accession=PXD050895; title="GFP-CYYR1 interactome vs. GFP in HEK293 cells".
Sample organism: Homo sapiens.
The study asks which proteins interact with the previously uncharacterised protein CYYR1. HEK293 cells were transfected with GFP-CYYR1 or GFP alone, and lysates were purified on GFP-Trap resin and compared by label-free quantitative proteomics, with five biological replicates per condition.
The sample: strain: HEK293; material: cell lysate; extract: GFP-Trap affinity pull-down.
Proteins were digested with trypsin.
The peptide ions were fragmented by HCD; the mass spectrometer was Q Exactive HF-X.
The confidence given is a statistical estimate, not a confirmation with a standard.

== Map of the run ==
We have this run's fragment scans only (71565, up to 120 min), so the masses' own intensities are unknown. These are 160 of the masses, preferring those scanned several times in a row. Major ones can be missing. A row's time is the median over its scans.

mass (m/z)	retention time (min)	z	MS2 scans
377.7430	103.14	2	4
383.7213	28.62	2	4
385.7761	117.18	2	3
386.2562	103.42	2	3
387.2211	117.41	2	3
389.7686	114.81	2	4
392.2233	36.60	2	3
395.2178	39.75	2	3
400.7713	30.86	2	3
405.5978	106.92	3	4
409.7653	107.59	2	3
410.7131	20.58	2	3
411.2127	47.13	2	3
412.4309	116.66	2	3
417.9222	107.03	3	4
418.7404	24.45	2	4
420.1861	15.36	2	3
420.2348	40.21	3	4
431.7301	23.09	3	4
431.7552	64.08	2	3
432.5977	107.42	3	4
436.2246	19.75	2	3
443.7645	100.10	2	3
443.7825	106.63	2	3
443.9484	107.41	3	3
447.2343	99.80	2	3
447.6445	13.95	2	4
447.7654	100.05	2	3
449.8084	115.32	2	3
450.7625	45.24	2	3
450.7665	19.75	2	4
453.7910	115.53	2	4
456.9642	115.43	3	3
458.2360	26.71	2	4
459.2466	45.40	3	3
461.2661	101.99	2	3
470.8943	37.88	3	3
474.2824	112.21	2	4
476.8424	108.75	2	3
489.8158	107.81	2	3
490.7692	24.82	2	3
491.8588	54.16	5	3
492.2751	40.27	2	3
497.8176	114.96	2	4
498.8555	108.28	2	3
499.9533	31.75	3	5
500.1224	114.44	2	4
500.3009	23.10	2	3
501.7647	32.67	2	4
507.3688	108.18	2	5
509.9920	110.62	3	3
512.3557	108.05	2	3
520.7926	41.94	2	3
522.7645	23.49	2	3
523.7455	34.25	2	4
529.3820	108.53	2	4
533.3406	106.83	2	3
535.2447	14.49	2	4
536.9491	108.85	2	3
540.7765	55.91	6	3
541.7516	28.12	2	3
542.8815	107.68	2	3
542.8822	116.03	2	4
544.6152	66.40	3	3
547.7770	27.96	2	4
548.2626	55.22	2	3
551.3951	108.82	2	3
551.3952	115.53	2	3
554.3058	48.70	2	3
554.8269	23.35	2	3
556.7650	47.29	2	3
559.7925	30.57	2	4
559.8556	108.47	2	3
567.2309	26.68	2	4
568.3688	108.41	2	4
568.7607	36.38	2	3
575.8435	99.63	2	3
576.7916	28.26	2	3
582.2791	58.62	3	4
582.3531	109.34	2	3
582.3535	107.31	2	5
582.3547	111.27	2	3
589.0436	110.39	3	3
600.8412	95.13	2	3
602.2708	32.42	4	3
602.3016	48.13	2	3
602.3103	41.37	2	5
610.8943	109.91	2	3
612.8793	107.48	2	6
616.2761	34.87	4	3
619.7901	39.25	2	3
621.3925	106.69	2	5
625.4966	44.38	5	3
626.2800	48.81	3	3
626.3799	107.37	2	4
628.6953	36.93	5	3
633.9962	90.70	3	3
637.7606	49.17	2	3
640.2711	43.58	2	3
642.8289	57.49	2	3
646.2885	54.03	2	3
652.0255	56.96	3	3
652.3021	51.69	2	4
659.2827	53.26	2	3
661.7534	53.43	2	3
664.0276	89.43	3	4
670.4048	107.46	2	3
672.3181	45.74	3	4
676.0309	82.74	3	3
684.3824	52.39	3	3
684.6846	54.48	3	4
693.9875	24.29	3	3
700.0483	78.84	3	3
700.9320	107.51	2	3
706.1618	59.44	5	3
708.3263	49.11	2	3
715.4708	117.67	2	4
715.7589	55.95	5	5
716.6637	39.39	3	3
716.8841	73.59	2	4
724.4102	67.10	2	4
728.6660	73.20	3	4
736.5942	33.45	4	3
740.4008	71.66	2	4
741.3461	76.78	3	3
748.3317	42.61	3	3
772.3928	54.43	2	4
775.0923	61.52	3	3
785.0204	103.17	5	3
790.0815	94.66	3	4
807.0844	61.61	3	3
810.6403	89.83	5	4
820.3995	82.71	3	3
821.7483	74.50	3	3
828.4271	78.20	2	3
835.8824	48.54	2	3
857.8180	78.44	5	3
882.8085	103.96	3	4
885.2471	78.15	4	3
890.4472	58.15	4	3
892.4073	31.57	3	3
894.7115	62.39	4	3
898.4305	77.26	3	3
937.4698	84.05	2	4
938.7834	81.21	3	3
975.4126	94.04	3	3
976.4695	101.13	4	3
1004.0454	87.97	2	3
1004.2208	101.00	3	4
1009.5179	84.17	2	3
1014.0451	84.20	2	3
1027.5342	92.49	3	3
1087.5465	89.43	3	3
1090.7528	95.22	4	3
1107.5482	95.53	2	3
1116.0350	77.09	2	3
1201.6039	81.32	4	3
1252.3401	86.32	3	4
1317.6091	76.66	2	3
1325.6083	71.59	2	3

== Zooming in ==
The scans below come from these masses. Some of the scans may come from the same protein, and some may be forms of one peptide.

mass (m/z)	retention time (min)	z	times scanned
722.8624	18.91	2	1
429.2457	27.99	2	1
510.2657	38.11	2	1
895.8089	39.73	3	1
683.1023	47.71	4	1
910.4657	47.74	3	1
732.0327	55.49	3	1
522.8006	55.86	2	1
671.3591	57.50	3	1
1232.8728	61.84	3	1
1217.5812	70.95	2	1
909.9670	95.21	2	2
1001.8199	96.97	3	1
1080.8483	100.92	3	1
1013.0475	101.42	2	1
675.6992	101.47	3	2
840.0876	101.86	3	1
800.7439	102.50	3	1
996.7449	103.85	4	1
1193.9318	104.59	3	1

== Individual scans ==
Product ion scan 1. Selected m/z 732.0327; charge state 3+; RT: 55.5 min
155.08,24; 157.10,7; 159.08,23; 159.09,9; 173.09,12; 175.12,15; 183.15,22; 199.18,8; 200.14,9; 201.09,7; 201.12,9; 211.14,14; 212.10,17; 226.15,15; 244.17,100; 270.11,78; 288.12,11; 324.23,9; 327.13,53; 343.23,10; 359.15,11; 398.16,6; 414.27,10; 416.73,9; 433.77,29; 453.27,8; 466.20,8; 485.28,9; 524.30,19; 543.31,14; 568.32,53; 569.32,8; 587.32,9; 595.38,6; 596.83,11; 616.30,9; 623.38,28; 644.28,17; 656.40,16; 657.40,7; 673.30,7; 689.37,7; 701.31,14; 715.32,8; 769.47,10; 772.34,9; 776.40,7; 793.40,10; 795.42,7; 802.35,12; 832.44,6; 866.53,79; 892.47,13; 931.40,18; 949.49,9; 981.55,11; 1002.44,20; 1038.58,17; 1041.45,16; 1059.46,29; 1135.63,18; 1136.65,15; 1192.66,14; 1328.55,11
Peak annotations:
244.17 y2
343.23 y3
414.27 y4
543.31 y5
656.40 y6
769.47 y7
866.53 y8
433.77 y8++
981.55 y9
1038.58 y10
1135.63 y11
568.32 y11++
1192.66 y12
596.83 y12++
159.08 b2
288.12 b3
359.15 b4
616.30 b6
673.30 b7
802.35 b8
931.40 b9
466.20 b9++
1002.44 b10
1059.46 b11
1328.55 b14
226.15 y2-H2O
270.11 b3-H2O
1041.45 b11-H2O
155.08 GP internal
173.09 EA-CO internal
183.15 PL-CO internal
200.14 AK internal
201.09 EA internal
211.14 PL internal
212.10 GPG internal
324.23 PLL internal
327.13 GPGD internal
524.30 PLLEA internal
623.38 PLLEAV internal
Sequence: ASEAKEGEEAGPGDPLLEAVPK
Match probability: 99%
Next best: none

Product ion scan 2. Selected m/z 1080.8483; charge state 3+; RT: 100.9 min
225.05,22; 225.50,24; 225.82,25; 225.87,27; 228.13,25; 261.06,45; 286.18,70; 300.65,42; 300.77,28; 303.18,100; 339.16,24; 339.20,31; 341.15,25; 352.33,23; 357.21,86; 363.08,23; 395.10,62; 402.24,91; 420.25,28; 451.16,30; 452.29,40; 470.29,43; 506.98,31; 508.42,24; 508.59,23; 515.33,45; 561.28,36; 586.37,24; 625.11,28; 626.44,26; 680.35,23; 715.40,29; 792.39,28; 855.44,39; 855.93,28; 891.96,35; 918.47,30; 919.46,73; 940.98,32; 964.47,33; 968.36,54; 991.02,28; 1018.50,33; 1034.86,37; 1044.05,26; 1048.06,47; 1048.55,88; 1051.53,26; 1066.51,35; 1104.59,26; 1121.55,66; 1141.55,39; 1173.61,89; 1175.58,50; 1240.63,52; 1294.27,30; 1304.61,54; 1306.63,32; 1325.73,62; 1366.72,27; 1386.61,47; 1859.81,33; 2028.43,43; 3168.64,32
Peak annotations:
303.18 y2
402.24 y3
515.33 y4
586.37 y5
715.40 y6
919.46 y8
1175.58 y10
1304.61 y11
286.18 b3
357.21 b4
470.29 b5
339.20 b4-H2O
452.29 b5-H2O
1141.55 b11-H2O
341.15 PDQ internal
Sequence: TLAALPDQDSFYDVTDALEQQGM[Oxidation]EALVQR
Match probability: 90%
Next best: none

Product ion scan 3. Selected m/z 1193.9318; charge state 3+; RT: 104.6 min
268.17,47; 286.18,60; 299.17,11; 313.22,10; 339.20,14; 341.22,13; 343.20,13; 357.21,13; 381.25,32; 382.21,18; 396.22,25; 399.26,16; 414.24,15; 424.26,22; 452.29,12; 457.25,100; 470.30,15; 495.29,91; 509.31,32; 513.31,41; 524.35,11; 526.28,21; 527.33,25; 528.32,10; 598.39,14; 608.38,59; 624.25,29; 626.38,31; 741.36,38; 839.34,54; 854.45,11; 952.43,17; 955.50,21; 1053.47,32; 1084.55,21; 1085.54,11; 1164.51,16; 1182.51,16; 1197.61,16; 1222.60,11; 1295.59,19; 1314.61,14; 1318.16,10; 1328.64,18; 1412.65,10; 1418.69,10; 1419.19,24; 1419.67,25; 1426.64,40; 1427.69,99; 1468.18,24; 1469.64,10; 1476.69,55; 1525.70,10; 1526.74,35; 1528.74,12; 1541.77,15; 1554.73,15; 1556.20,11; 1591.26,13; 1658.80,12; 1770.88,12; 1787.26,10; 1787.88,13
Peak annotations:
457.25 y4
624.25 y5
839.34 y7
952.43 y8
1053.47 y9
1182.51 y10
1295.59 y11
1426.64 y12
1525.70 y13
1591.26 y29++
286.18 b3
399.26 b4
470.30 b5
527.33 b6
626.38 b7
526.28 y5-H3PO4
741.36 y7-H3PO4
854.45 y8-H3PO4
955.50 y9-H3PO4
1084.55 y10-H3PO4
1164.51 y10-H2O
1197.61 y11-H3PO4
1328.64 y12-H3PO4
268.17 b3-H2O
381.25 b4-H2O
452.29 b5-H2O
509.31 b6-H2O
608.38 b7-H2O
598.39 a7
341.22 IAGV internal
343.20 TIAG internal
382.21 GVPQ internal
Sequence: AITIAGVPQSVTECVKQICLVMLETLSQS[Phospho]PQGR
Match probability: 90%
Next best: none

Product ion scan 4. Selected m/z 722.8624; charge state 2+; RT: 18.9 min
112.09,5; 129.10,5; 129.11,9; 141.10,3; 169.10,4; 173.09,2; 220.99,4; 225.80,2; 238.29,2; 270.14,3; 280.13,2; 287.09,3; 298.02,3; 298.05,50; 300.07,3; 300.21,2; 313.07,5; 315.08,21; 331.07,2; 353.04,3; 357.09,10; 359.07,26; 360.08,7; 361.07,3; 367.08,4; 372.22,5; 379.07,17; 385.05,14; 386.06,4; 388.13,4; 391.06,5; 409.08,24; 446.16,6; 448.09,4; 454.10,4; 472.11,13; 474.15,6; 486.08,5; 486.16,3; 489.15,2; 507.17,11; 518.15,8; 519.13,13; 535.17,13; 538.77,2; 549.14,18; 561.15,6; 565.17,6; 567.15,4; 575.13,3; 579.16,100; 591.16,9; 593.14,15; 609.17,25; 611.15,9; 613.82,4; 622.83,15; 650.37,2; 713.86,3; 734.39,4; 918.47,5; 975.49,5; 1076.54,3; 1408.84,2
Peak annotations:
372.22 y3
734.39 y6
918.47 y8
975.49 y9
1076.54 y10
538.77 y10++
622.83 y12++
129.10 y1-H2O
613.82 y12-H2O++
280.13 b3-H2O
173.09 a2
270.14 a3
713.86 p-H2O++
Sequence: EAPATGPSPQHPQK
Match probability: 90%
Next best: none

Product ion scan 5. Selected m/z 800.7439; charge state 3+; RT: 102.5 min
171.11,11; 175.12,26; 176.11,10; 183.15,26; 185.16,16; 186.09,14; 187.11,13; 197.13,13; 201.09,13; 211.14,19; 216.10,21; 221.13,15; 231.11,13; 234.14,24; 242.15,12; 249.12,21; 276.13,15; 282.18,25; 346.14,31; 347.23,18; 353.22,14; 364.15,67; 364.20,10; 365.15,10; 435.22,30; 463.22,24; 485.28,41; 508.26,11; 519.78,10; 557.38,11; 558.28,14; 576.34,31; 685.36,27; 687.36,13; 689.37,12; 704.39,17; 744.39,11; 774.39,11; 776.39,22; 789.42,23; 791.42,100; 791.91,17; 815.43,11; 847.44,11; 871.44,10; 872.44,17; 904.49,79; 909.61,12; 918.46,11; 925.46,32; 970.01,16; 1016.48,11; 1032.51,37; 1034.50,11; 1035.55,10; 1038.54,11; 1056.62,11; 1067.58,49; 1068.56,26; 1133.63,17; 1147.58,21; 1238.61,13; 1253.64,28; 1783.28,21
Peak annotations:
234.14 y2
347.23 y3
576.34 y5
704.39 y6
791.42 y7
1067.58 y9
1253.64 y10
249.12 b2
364.15 b3
463.22 b4
744.39 b7
815.43 b8
872.44 b9
1147.58 b11
687.36 y6-NH3
774.39 y7-NH3
231.11 b2-H2O
346.14 b3-H2O
221.13 a2
435.22 a4
276.13 AGF internal
282.18 PLA internal
353.22 PLAA internal
Sequence: FTDVPLAAGFQWYLSQTQLSK
Match probability: 99%
Next best: none

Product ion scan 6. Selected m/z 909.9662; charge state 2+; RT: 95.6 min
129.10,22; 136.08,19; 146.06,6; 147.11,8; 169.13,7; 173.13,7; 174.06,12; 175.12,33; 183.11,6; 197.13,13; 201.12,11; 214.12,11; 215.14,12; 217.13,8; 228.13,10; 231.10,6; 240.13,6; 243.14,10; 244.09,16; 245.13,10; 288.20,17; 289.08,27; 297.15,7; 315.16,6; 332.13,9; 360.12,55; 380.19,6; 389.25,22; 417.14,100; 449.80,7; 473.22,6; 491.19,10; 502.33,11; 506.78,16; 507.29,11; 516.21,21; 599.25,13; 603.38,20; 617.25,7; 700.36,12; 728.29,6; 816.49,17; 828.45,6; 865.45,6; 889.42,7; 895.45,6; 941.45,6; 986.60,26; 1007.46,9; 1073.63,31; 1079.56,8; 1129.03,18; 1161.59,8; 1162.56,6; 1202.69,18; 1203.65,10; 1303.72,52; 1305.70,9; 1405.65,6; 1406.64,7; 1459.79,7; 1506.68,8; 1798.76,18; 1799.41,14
Peak annotations:
175.12 y1
288.20 y2
389.25 y3
502.33 y4
603.38 y5
816.49 y7
986.60 y9
1073.63 y10
1202.69 y11
1303.72 y12
1459.79 y14
174.06 b1
289.08 b2
360.12 b3
417.14 b4
516.21 b5
617.25 b6
599.25 b6-H2O
728.29 b7-H2O
146.06 a1
332.13 a3
173.13 VT-CO internal
183.11 VT-H2O internal
197.13 TL-H2O internal
201.12 VT internal
214.12 NV internal
215.14 TL internal
228.13 LN internal
231.10 TE internal
244.09 DAG internal
297.15 NVT-H2O internal
315.16 NVT internal
Sequence: [Acetyl]-MDAGVTESGLNVTLTIR
Match probability: 99%
Next best: none

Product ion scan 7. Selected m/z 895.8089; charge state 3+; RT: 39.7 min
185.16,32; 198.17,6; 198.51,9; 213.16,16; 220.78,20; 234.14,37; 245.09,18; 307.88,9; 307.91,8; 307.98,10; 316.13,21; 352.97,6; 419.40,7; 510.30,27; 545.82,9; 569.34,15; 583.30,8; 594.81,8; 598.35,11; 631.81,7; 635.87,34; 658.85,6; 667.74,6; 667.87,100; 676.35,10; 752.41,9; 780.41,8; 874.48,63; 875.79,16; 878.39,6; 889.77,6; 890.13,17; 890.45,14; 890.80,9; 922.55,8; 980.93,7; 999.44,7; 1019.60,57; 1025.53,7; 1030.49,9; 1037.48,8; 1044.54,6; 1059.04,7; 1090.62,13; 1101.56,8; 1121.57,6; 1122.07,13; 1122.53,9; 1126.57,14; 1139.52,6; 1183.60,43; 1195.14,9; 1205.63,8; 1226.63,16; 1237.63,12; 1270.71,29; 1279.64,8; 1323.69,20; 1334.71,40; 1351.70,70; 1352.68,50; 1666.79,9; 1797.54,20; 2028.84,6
Peak annotations:
234.14 y2
598.35 y6
922.55 y9
1019.60 y10
510.30 y10++
1090.62 y11
545.82 y11++
1334.71 y13
667.87 y13++
780.41 y16++
1059.04 y22++
213.16 b2
569.34 b5
1025.53 b10
1126.57 b11
1183.60 b12
1351.70 b14
676.35 b14++
1666.79 b17
1044.54 b21++
1121.57 b23++
1226.63 b25++
635.87 y13-CH4SO++
658.85 y13-H2O++
583.30 b12-H2O++
185.16 a2
1323.69 a14
874.48 p-CH4SO+++
890.13 p-NH3+++
245.09 PM[Oxidation] internal
316.13 APM[Oxidation] internal
1122.07 b23++ 13C
Sequence: IVAERPGTNSTGPAPM[Oxidation]APPRAPGPLSK
Match probability: 99%
Next best: none

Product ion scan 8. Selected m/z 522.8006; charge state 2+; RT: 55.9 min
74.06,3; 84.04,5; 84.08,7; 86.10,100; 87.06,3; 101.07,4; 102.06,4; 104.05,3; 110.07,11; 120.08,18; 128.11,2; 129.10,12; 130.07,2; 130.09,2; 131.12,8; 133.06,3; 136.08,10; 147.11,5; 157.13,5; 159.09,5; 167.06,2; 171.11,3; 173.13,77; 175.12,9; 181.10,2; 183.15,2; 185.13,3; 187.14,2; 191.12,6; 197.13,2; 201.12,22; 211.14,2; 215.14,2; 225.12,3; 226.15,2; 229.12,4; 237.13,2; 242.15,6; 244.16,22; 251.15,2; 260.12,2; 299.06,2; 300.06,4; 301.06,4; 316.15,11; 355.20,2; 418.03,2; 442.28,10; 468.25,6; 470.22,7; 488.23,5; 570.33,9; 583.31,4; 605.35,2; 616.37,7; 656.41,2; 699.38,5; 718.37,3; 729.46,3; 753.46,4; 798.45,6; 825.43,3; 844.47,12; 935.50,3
Peak annotations:
147.11 y1
244.16 y2
616.37 y6
729.46 y7
844.47 y8
201.12 b2
316.15 b3
129.10 y1-H2O
130.09 y1-NH3
226.15 y2-H2O
173.13 a2
183.15 IP-CO internal
187.14 TI-CO internal
197.13 TI-H2O internal
211.14 IP internal
215.14 TI internal
229.12 ID internal
260.12 SAT internal
74.06 imm T
84.08 imm K-NH3
86.10 imm L/I
Sequence: SIDISATIPK
Match probability: 99%
Next best: none
Probable co-eluting peptide: IQELFHVEPGLQR/3 at m/z 522.62, with y1 175.12, b2 242.15, y5 570.33, y6 699.38, y7 798.45, y8 935.50

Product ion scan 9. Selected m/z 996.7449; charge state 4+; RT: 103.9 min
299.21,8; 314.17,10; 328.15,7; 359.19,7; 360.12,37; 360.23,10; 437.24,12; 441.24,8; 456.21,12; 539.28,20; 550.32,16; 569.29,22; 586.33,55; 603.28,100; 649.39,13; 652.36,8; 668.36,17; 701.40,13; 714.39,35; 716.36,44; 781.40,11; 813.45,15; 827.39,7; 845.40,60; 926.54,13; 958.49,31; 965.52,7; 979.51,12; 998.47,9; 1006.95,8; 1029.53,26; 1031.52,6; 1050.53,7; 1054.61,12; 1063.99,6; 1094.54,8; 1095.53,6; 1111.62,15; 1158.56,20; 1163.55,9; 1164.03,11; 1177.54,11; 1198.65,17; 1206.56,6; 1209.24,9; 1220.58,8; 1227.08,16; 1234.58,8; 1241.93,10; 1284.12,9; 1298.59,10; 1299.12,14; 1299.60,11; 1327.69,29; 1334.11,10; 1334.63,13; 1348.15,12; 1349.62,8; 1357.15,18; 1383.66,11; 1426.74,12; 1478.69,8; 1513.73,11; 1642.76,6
Peak annotations:
359.19 y3
603.28 y5
716.36 y6
845.40 y7
958.49 y8
1029.53 y9
1158.56 y10
1241.93 y33+++
360.23 b3
701.40 b7
1357.15 b24++
1513.73 b27++
1209.24 b32+++
539.28 y5-CH4SO
781.40 y7-CH4SO
827.39 y7-H2O
965.52 y9-CH4SO
1383.66 y12-NH3
1284.12 b23-NH3++
1348.15 b24-H2O++
314.17 IEA internal
360.12 PM[Oxidation]D internal
Sequence: IFVGGLNPEATEEKIREYFGEFGEIEAIELPM[Oxidation]DPK
Match probability: 90%
Next best: none

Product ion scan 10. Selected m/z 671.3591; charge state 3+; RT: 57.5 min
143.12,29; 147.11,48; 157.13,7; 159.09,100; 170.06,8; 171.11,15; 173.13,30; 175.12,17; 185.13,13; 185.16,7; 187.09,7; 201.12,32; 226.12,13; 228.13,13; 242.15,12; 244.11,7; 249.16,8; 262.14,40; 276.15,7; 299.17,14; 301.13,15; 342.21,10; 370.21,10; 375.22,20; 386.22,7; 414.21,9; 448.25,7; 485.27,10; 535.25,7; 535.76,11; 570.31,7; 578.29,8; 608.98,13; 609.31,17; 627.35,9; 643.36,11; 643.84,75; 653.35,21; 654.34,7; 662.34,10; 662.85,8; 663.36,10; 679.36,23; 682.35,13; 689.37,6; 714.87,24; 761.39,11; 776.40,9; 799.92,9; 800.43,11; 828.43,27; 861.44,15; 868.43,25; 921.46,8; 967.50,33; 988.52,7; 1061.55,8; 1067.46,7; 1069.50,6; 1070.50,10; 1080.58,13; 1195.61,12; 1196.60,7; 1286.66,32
Peak annotations:
147.11 y1
276.15 y2
861.44 y8
1061.55 y10
1286.66 y13
643.84 y13++
679.36 y14++
714.87 y15++
799.92 y17++
828.43 y18++
921.46 y19++
171.11 b2
414.21 b4
143.12 a2
386.22 a4
157.13 LA-CO internal
173.13 SL-CO internal
185.13 LA internal
201.12 SL internal
226.12 APG internal
228.13 GGL internal
242.15 GLA internal
244.11 WG internal
299.17 GGLA internal
301.13 WGG internal
159.09 imm W
800.43 y17++ 13C
Sequence: AVWGGLAAPGASLGSGRVEEK
Match probability: 99%
Next best: none

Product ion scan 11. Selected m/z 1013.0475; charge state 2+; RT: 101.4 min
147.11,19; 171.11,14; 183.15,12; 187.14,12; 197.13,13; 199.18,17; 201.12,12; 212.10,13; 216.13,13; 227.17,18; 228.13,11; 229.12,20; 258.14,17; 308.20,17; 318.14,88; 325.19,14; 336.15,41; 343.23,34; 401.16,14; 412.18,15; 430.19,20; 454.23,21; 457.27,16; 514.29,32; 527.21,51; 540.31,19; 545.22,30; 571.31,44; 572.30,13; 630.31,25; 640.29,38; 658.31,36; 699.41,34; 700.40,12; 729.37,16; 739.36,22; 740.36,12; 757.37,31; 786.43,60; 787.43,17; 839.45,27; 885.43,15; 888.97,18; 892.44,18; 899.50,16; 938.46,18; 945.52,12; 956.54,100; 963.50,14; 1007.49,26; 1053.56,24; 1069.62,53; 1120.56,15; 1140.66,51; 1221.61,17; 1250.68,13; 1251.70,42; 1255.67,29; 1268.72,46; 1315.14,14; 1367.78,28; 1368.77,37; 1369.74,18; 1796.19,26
Peak annotations:
514.29 y5
571.31 y6
699.41 y7
786.43 y8
899.50 y9
956.54 y10
1069.62 y11
1140.66 y12
1268.72 y13
1367.78 y14
258.14 b3
430.19 b5
545.22 b6
658.31 b7
757.37 b8
885.43 b9
229.12 y2-H2O
1251.70 y13-NH3
412.18 b5-H2O
527.21 b6-H2O
640.29 b7-H2O
739.36 b8-H2O
938.46 b10-H2O
945.52 b20-H2O++
630.31 a7
171.11 GL internal
201.12 LS internal
212.10 GPG internal
216.13 SK internal
228.13 VQ internal
325.19 GPGL internal
401.16 LGDD internal
1368.77 y14 13C
Sequence: SGLGDDLVQALGLSKGPGLEV
Match probability: 99%
Next best: none
Probable co-eluting peptide: STFLPPLPTSVQNLAHPPEVVLTDFQTLDGSQYNPVK/4 at m/z 1013.28, with y1 147.11, b3 336.15, y3 343.23, y4 457.27, y10 1120.56, y11 1221.61

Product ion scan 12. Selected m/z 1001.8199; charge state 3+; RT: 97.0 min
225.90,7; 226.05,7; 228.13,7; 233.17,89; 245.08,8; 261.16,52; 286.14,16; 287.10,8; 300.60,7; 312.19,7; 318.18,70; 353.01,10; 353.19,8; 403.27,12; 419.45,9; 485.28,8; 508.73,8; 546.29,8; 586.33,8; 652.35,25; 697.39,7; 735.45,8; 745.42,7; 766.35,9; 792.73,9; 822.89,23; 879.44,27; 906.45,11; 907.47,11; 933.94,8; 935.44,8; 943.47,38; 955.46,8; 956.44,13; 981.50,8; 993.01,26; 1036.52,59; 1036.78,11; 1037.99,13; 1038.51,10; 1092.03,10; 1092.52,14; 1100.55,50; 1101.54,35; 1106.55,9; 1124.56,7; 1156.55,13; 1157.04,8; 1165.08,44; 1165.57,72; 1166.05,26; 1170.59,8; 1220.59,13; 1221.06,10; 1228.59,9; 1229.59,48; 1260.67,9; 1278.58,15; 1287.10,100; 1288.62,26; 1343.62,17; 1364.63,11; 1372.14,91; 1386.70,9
Peak annotations:
652.35 y5
766.35 y12++
822.89 y13++
879.44 y14++
943.47 y15++
993.01 y16++
1036.52 y17++
1100.55 y18++
1165.08 y19++
1229.59 y20++
1287.10 y21++
1343.62 y22++
1372.14 y23++
261.16 b2
318.18 b3
546.29 b5
1364.63 b23++
1092.03 y18-NH3++
1156.55 y19-NH3++
1220.59 y20-H2O++
1221.06 y20-NH3++
1278.58 y21-NH3++
1228.59 b11-H2O
233.17 a2
228.13 VQ internal
245.08 DE internal
286.14 GLD internal
1092.52 y18-NH3++ 13C
Sequence: FLGLDEEQSVQLLQCYLQEDYRGTR
Match probability: 99%
Next best: none

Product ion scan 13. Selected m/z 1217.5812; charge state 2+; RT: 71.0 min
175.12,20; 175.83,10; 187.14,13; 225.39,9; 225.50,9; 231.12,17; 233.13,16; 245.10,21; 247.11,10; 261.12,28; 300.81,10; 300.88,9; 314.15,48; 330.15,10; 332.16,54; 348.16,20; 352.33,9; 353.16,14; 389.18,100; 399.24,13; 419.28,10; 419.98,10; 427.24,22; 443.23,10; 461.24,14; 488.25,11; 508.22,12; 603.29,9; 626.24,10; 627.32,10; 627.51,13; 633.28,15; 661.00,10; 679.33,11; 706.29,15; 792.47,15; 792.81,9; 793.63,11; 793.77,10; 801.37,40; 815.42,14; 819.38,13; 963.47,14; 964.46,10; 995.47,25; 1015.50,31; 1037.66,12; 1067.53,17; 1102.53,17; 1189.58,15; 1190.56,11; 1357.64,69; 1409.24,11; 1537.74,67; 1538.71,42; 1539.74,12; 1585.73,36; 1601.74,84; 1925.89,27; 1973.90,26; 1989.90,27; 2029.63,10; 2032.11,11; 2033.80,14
Peak annotations:
175.12 y1
706.29 y7
819.38 y8
1015.50 y10
1102.53 y11
1357.64 y14
679.33 y14++
1601.74 y16
801.37 y16++
1989.90 y19
995.47 y19++
231.12 b2
332.16 b3
1537.74 y16-CH4SO
314.15 b3-H2O
427.24 b4-H2O
815.42 b7-H2O
233.13 PY-CO internal
245.10 PM[Oxidation] internal
261.12 PY internal
389.18 PYQ internal
443.23 MTIP internal
Sequence: VMTIPYQPM[Oxidation]PASSPVICAGGQDR
Match probability: 99%
Next best: none

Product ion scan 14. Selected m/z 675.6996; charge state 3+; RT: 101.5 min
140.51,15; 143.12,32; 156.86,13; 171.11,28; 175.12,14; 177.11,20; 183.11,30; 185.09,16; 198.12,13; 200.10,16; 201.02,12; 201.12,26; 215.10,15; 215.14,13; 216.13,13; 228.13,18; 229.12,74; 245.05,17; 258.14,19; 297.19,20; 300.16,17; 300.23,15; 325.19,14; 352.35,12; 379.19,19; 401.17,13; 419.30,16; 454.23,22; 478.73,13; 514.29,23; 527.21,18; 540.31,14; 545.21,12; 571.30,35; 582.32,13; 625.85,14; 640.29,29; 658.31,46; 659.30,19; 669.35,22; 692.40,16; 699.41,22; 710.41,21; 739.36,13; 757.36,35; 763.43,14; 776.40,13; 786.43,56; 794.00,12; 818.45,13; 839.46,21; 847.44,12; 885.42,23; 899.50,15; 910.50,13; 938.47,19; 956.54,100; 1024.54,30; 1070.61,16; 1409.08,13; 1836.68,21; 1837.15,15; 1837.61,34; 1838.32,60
Same neutral mass as scan 11, in a different charge state and at about the same time. Shared peaks include that scan's b8, b9, y5, y6, y7, y8, y9 and y10.
Peak annotations:
514.29 y5
571.30 y6
699.41 y7
786.43 y8
899.50 y9
956.54 y10
258.14 b3
545.21 b6
658.31 b7
757.36 b8
885.42 b9
229.12 y2-H2O
625.85 y13-H2O++
847.44 y17-NH3++
527.21 b6-H2O
640.29 b7-H2O
739.36 b8-H2O
938.47 b10-H2O
228.13 GLG internal
325.19 GPGL internal
401.17 LGDD internal
Sequence: SGLGDDLVQALGLSKGPGLEV
Match probability: 99%
Next best: none

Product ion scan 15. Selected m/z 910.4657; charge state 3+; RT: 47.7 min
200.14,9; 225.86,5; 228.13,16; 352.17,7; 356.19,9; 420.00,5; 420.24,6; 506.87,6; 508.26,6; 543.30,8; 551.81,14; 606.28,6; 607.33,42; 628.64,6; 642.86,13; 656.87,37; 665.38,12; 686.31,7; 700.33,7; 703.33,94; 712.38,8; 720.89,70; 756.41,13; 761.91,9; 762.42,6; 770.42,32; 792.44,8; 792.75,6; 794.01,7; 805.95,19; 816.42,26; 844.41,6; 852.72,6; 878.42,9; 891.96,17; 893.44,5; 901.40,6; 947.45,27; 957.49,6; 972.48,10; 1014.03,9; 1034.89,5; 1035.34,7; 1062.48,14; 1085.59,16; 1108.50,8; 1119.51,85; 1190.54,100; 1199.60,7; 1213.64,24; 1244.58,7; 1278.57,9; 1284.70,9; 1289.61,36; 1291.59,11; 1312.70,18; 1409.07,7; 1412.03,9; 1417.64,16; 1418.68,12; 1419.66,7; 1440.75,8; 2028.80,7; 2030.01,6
Peak annotations:
606.28 y5
703.33 y6
352.17 y6++
816.42 y7
947.45 y8
1062.48 y9
1119.51 y10
1190.54 y11
1289.61 y12
1417.64 y13
1244.58 y23++
1085.59 b10
543.30 b10++
1213.64 b11
607.33 b11++
1312.70 b12
656.87 b12++
1440.75 b13
720.89 b13++
770.42 b14++
805.95 b15++
891.96 b17++
957.49 b18++
1014.03 b19++
686.31 y6-NH3
700.33 y13-H2O++
878.42 y17-NH3++
972.48 y19-NH3++
420.24 b7-NH3++
712.38 b13-NH3++
761.91 b14-NH3++
200.14 QV-CO internal
228.13 QV internal
356.19 QVQ internal
Sequence: IKEIRESTGAQVQVAGDMLPNSTER
Match probability: 90%
Next best: none

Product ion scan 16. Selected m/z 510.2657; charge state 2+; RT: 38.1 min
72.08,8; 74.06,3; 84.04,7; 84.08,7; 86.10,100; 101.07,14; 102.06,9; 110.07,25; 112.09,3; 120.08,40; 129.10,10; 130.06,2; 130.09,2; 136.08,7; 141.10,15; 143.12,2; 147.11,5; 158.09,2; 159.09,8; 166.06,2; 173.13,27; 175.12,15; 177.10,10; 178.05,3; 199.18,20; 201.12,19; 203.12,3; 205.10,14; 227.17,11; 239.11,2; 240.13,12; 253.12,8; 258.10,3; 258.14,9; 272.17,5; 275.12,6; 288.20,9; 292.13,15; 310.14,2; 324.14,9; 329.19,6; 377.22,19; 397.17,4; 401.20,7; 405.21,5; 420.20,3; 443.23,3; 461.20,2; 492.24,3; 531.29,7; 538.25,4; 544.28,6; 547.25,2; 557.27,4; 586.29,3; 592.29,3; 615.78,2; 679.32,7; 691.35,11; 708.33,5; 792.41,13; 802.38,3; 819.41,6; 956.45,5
Peak annotations:
175.12 y1
329.19 y3
443.23 y4
544.28 y5
819.41 y7
201.12 b2
158.09 y1-NH3
802.38 y7-NH3
401.20 y7-H2O++
173.13 a2
74.06 imm T
84.04 imm Q-NH3
86.10 imm L/I
101.07 imm Q
112.09 imm R-NH3
120.08 imm F
Sequence: SLQFTNPGR
Match probability: 99%
Next best: none

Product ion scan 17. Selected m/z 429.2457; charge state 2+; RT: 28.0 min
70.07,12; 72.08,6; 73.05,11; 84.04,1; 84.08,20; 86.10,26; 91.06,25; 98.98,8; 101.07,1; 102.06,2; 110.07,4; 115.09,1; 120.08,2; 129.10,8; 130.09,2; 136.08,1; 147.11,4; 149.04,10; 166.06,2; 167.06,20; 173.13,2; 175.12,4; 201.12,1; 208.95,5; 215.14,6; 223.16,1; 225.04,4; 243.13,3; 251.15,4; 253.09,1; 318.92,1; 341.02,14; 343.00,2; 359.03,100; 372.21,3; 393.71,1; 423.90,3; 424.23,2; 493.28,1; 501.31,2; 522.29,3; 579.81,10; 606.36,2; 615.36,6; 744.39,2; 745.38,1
Peak annotations:
175.12 y1
501.31 y5
615.36 y6
744.39 y7
243.13 b2
215.14 a2
72.08 imm V
84.04 imm E-H2O
86.10 imm L/I
102.06 imm E
Sequence: LENGGLVR
Match probability: 90%
Next best: none

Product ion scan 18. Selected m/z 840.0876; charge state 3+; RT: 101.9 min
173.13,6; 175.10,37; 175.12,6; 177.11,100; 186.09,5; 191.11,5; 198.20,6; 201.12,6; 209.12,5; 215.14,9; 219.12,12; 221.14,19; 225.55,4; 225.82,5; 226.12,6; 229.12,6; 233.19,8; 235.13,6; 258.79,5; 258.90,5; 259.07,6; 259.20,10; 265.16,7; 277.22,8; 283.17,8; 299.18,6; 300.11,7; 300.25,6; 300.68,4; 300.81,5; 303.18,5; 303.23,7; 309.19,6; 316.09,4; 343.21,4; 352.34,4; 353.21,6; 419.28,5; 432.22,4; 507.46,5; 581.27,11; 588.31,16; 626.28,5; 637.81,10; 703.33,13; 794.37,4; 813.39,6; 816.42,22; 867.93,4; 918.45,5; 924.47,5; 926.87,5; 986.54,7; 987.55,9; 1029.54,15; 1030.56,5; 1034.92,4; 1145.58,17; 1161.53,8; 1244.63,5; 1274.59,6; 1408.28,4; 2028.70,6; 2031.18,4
Peak annotations:
175.12 y1
303.18 y2
432.22 y3
588.31 y5
703.33 y6
816.42 y7
1030.56 y9
1145.58 y10
1244.63 y11
186.09 b2
918.45 b8
1161.53 b10
581.27 b10++
1274.59 b11
637.81 b11++
Sequence: NADALRNYENLVDTLLDGVEQR
Match probability: 99%
Next best: none

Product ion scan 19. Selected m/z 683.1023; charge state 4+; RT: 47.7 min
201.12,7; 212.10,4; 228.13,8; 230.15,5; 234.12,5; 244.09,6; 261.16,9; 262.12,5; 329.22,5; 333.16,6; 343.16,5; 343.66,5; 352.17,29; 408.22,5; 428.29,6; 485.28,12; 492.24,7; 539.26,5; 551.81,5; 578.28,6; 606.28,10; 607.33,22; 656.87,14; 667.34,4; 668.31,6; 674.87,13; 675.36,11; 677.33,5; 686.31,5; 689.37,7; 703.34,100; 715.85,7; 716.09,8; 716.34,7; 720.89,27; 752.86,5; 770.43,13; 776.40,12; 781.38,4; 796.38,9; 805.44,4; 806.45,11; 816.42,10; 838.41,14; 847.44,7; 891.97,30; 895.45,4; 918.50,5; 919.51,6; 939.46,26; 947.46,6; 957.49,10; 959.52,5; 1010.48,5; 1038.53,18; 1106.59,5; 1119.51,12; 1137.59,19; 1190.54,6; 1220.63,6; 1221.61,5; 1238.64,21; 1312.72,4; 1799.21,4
Same neutral mass as scan 15, at another charge and at about the same time. Shared peaks include that scan's b18++, y5, y6, y6++, y7, y8, y10 and y11.
Peak annotations:
492.24 y4
606.28 y5
703.34 y6
352.17 y6++
816.42 y7
947.46 y8
1119.51 y10
1190.54 y11
607.33 b11++
1312.72 b12
656.87 b12++
720.89 b13++
770.43 b14++
891.97 b17++
957.49 b18++
686.31 y6-NH3
343.16 y6-H2O++
343.66 y6-NH3++
212.10 PN internal
228.13 QV internal
244.09 AGD internal
Sequence: IKEIRESTGAQVQVAGDMLPNSTER
Match probability: 90%
Next best: none
Probable co-eluting peptide: HAAKELFNEDVEEVTYR/3 at m/z 684.00, with y5 667.34, y6 796.38, y7 895.45, y8 1010.48

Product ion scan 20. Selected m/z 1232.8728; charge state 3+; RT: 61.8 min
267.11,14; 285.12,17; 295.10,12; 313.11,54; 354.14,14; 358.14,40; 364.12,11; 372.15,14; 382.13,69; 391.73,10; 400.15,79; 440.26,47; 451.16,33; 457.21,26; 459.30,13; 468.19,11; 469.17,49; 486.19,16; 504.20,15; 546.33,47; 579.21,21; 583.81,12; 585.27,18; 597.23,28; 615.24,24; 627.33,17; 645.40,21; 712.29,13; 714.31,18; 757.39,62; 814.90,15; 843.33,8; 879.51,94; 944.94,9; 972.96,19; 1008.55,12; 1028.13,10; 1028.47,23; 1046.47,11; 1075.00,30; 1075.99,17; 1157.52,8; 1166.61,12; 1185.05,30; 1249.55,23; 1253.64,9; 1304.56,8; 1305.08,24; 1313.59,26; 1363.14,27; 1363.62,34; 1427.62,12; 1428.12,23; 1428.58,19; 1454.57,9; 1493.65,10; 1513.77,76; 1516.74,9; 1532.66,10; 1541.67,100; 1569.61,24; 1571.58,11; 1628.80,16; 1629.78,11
Peak annotations:
459.30 y4
546.33 y5
645.40 y6
391.73 y7++
879.51 y8
440.26 y8++
1008.55 y9
1166.61 y11
583.81 y11++
1253.64 y12
627.33 y12++
1513.77 y14
757.39 y14++
1628.80 y15
814.90 y15++
972.96 y19++
1046.47 y20++
1075.00 y21++
1185.05 y23++
1249.55 y24++
1313.59 y25++
1363.14 y26++
1541.67 y29++
313.11 b4
400.15 b5
615.24 b7
712.29 b8
843.33 b9
1305.08 y25-NH3++
1532.66 y29-H2O++
295.10 b4-H2O
382.13 b5-H2O
469.17 b6-H2O
597.23 b7-H2O
285.12 a4
372.15 a5
358.14 PME internal
457.21 PMEV internal
585.27 PMEVQ internal
714.31 PMEVQE internal
Sequence: [Gln->pyro-Glu]-QGSGSSQPMEVQEGYGFGSGDDPYSSAEPHVSGVKR
Match probability: 99%
Next best: none

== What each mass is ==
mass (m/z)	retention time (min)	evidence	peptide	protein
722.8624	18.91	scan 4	EAPATGPSPQHPQK	SHARPIN
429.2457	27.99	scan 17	LENGGLVR	OBI1
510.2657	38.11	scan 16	SLQFTNPGR	ARL14EP
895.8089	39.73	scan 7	IVAERPGTNSTGPAPM[Oxidation]APPRAPGPLSK	TRIM28
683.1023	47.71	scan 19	IKEIRESTGAQVQVAGDMLPNSTER	PCBP1 (or a close relative)
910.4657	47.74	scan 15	IKEIRESTGAQVQVAGDMLPNSTER	PCBP1 (or a close relative)
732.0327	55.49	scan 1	ASEAKEGEEAGPGDPLLEAVPK	CDC37
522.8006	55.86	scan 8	SIDISATIPK	NCAPH
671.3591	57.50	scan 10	AVWGGLAAPGASLGSGRVEEK	TARBP1
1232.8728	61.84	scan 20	[Gln->pyro-Glu]-QGSGSSQPMEVQEGYGFGSGDDPYSSAEPHVSGVKR	TRIM28
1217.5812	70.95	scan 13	VMTIPYQPM[Oxidation]PASSPVICAGGQDR	PCBP1
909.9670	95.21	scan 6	[Acetyl]-MDAGVTESGLNVTLTIR	PCBP1
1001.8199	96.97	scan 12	FLGLDEEQSVQLLQCYLQEDYRGTR	NUP188
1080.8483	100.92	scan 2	TLAALPDQDSFYDVTDALEQQGM[Oxidation]EALVQR	FHOD1
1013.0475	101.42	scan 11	SGLGDDLVQALGLSKGPGLEV	FHOD1
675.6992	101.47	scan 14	SGLGDDLVQALGLSKGPGLEV	FHOD1
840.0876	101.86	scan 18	NADALRNYENLVDTLLDGVEQR	PSME4
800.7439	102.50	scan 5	FTDVPLAAGFQWYLSQTQLSK	TARBP1
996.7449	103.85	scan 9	IFVGGLNPEATEEKIREYFGEFGEIEAIELPM[Oxidation]DPK	a variant or close relative of HNRNPAB
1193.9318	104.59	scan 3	AITIAGVPQSVTECVKQICLVMLETLSQS[Phospho]PQGR	PCBP1

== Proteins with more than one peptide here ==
- Scans 2, 11 and 14: 2 peptides of FH1/FH2 domain-containing protein 1 (FHOD1, Q9Y613). These scans cover residues 284-312 and 1144-1164 of its 1164 residues.
- Scans 3, 6, 13, 15 and 19: 4 peptides of Poly(rC)-binding protein 1 (PCBP1, Q15365). These scans cover residues 1-17 and 120-200 of its 356 residues. 1 of the peptides could also come from a close relative.
- Scans 5 and 10: 2 peptides of tRNA (guanosine(18)-2'-O)-methyltransferase TARBP1 (TARBP1, Q13395). These scans cover residues 209-229 and 1383-1403 of its 1621 residues.
- Scans 7 and 20: 2 peptides of Transcription intermediary factor 1-beta (TRIM28, Q13263). These scans cover residues 408-470 of its 835 residues.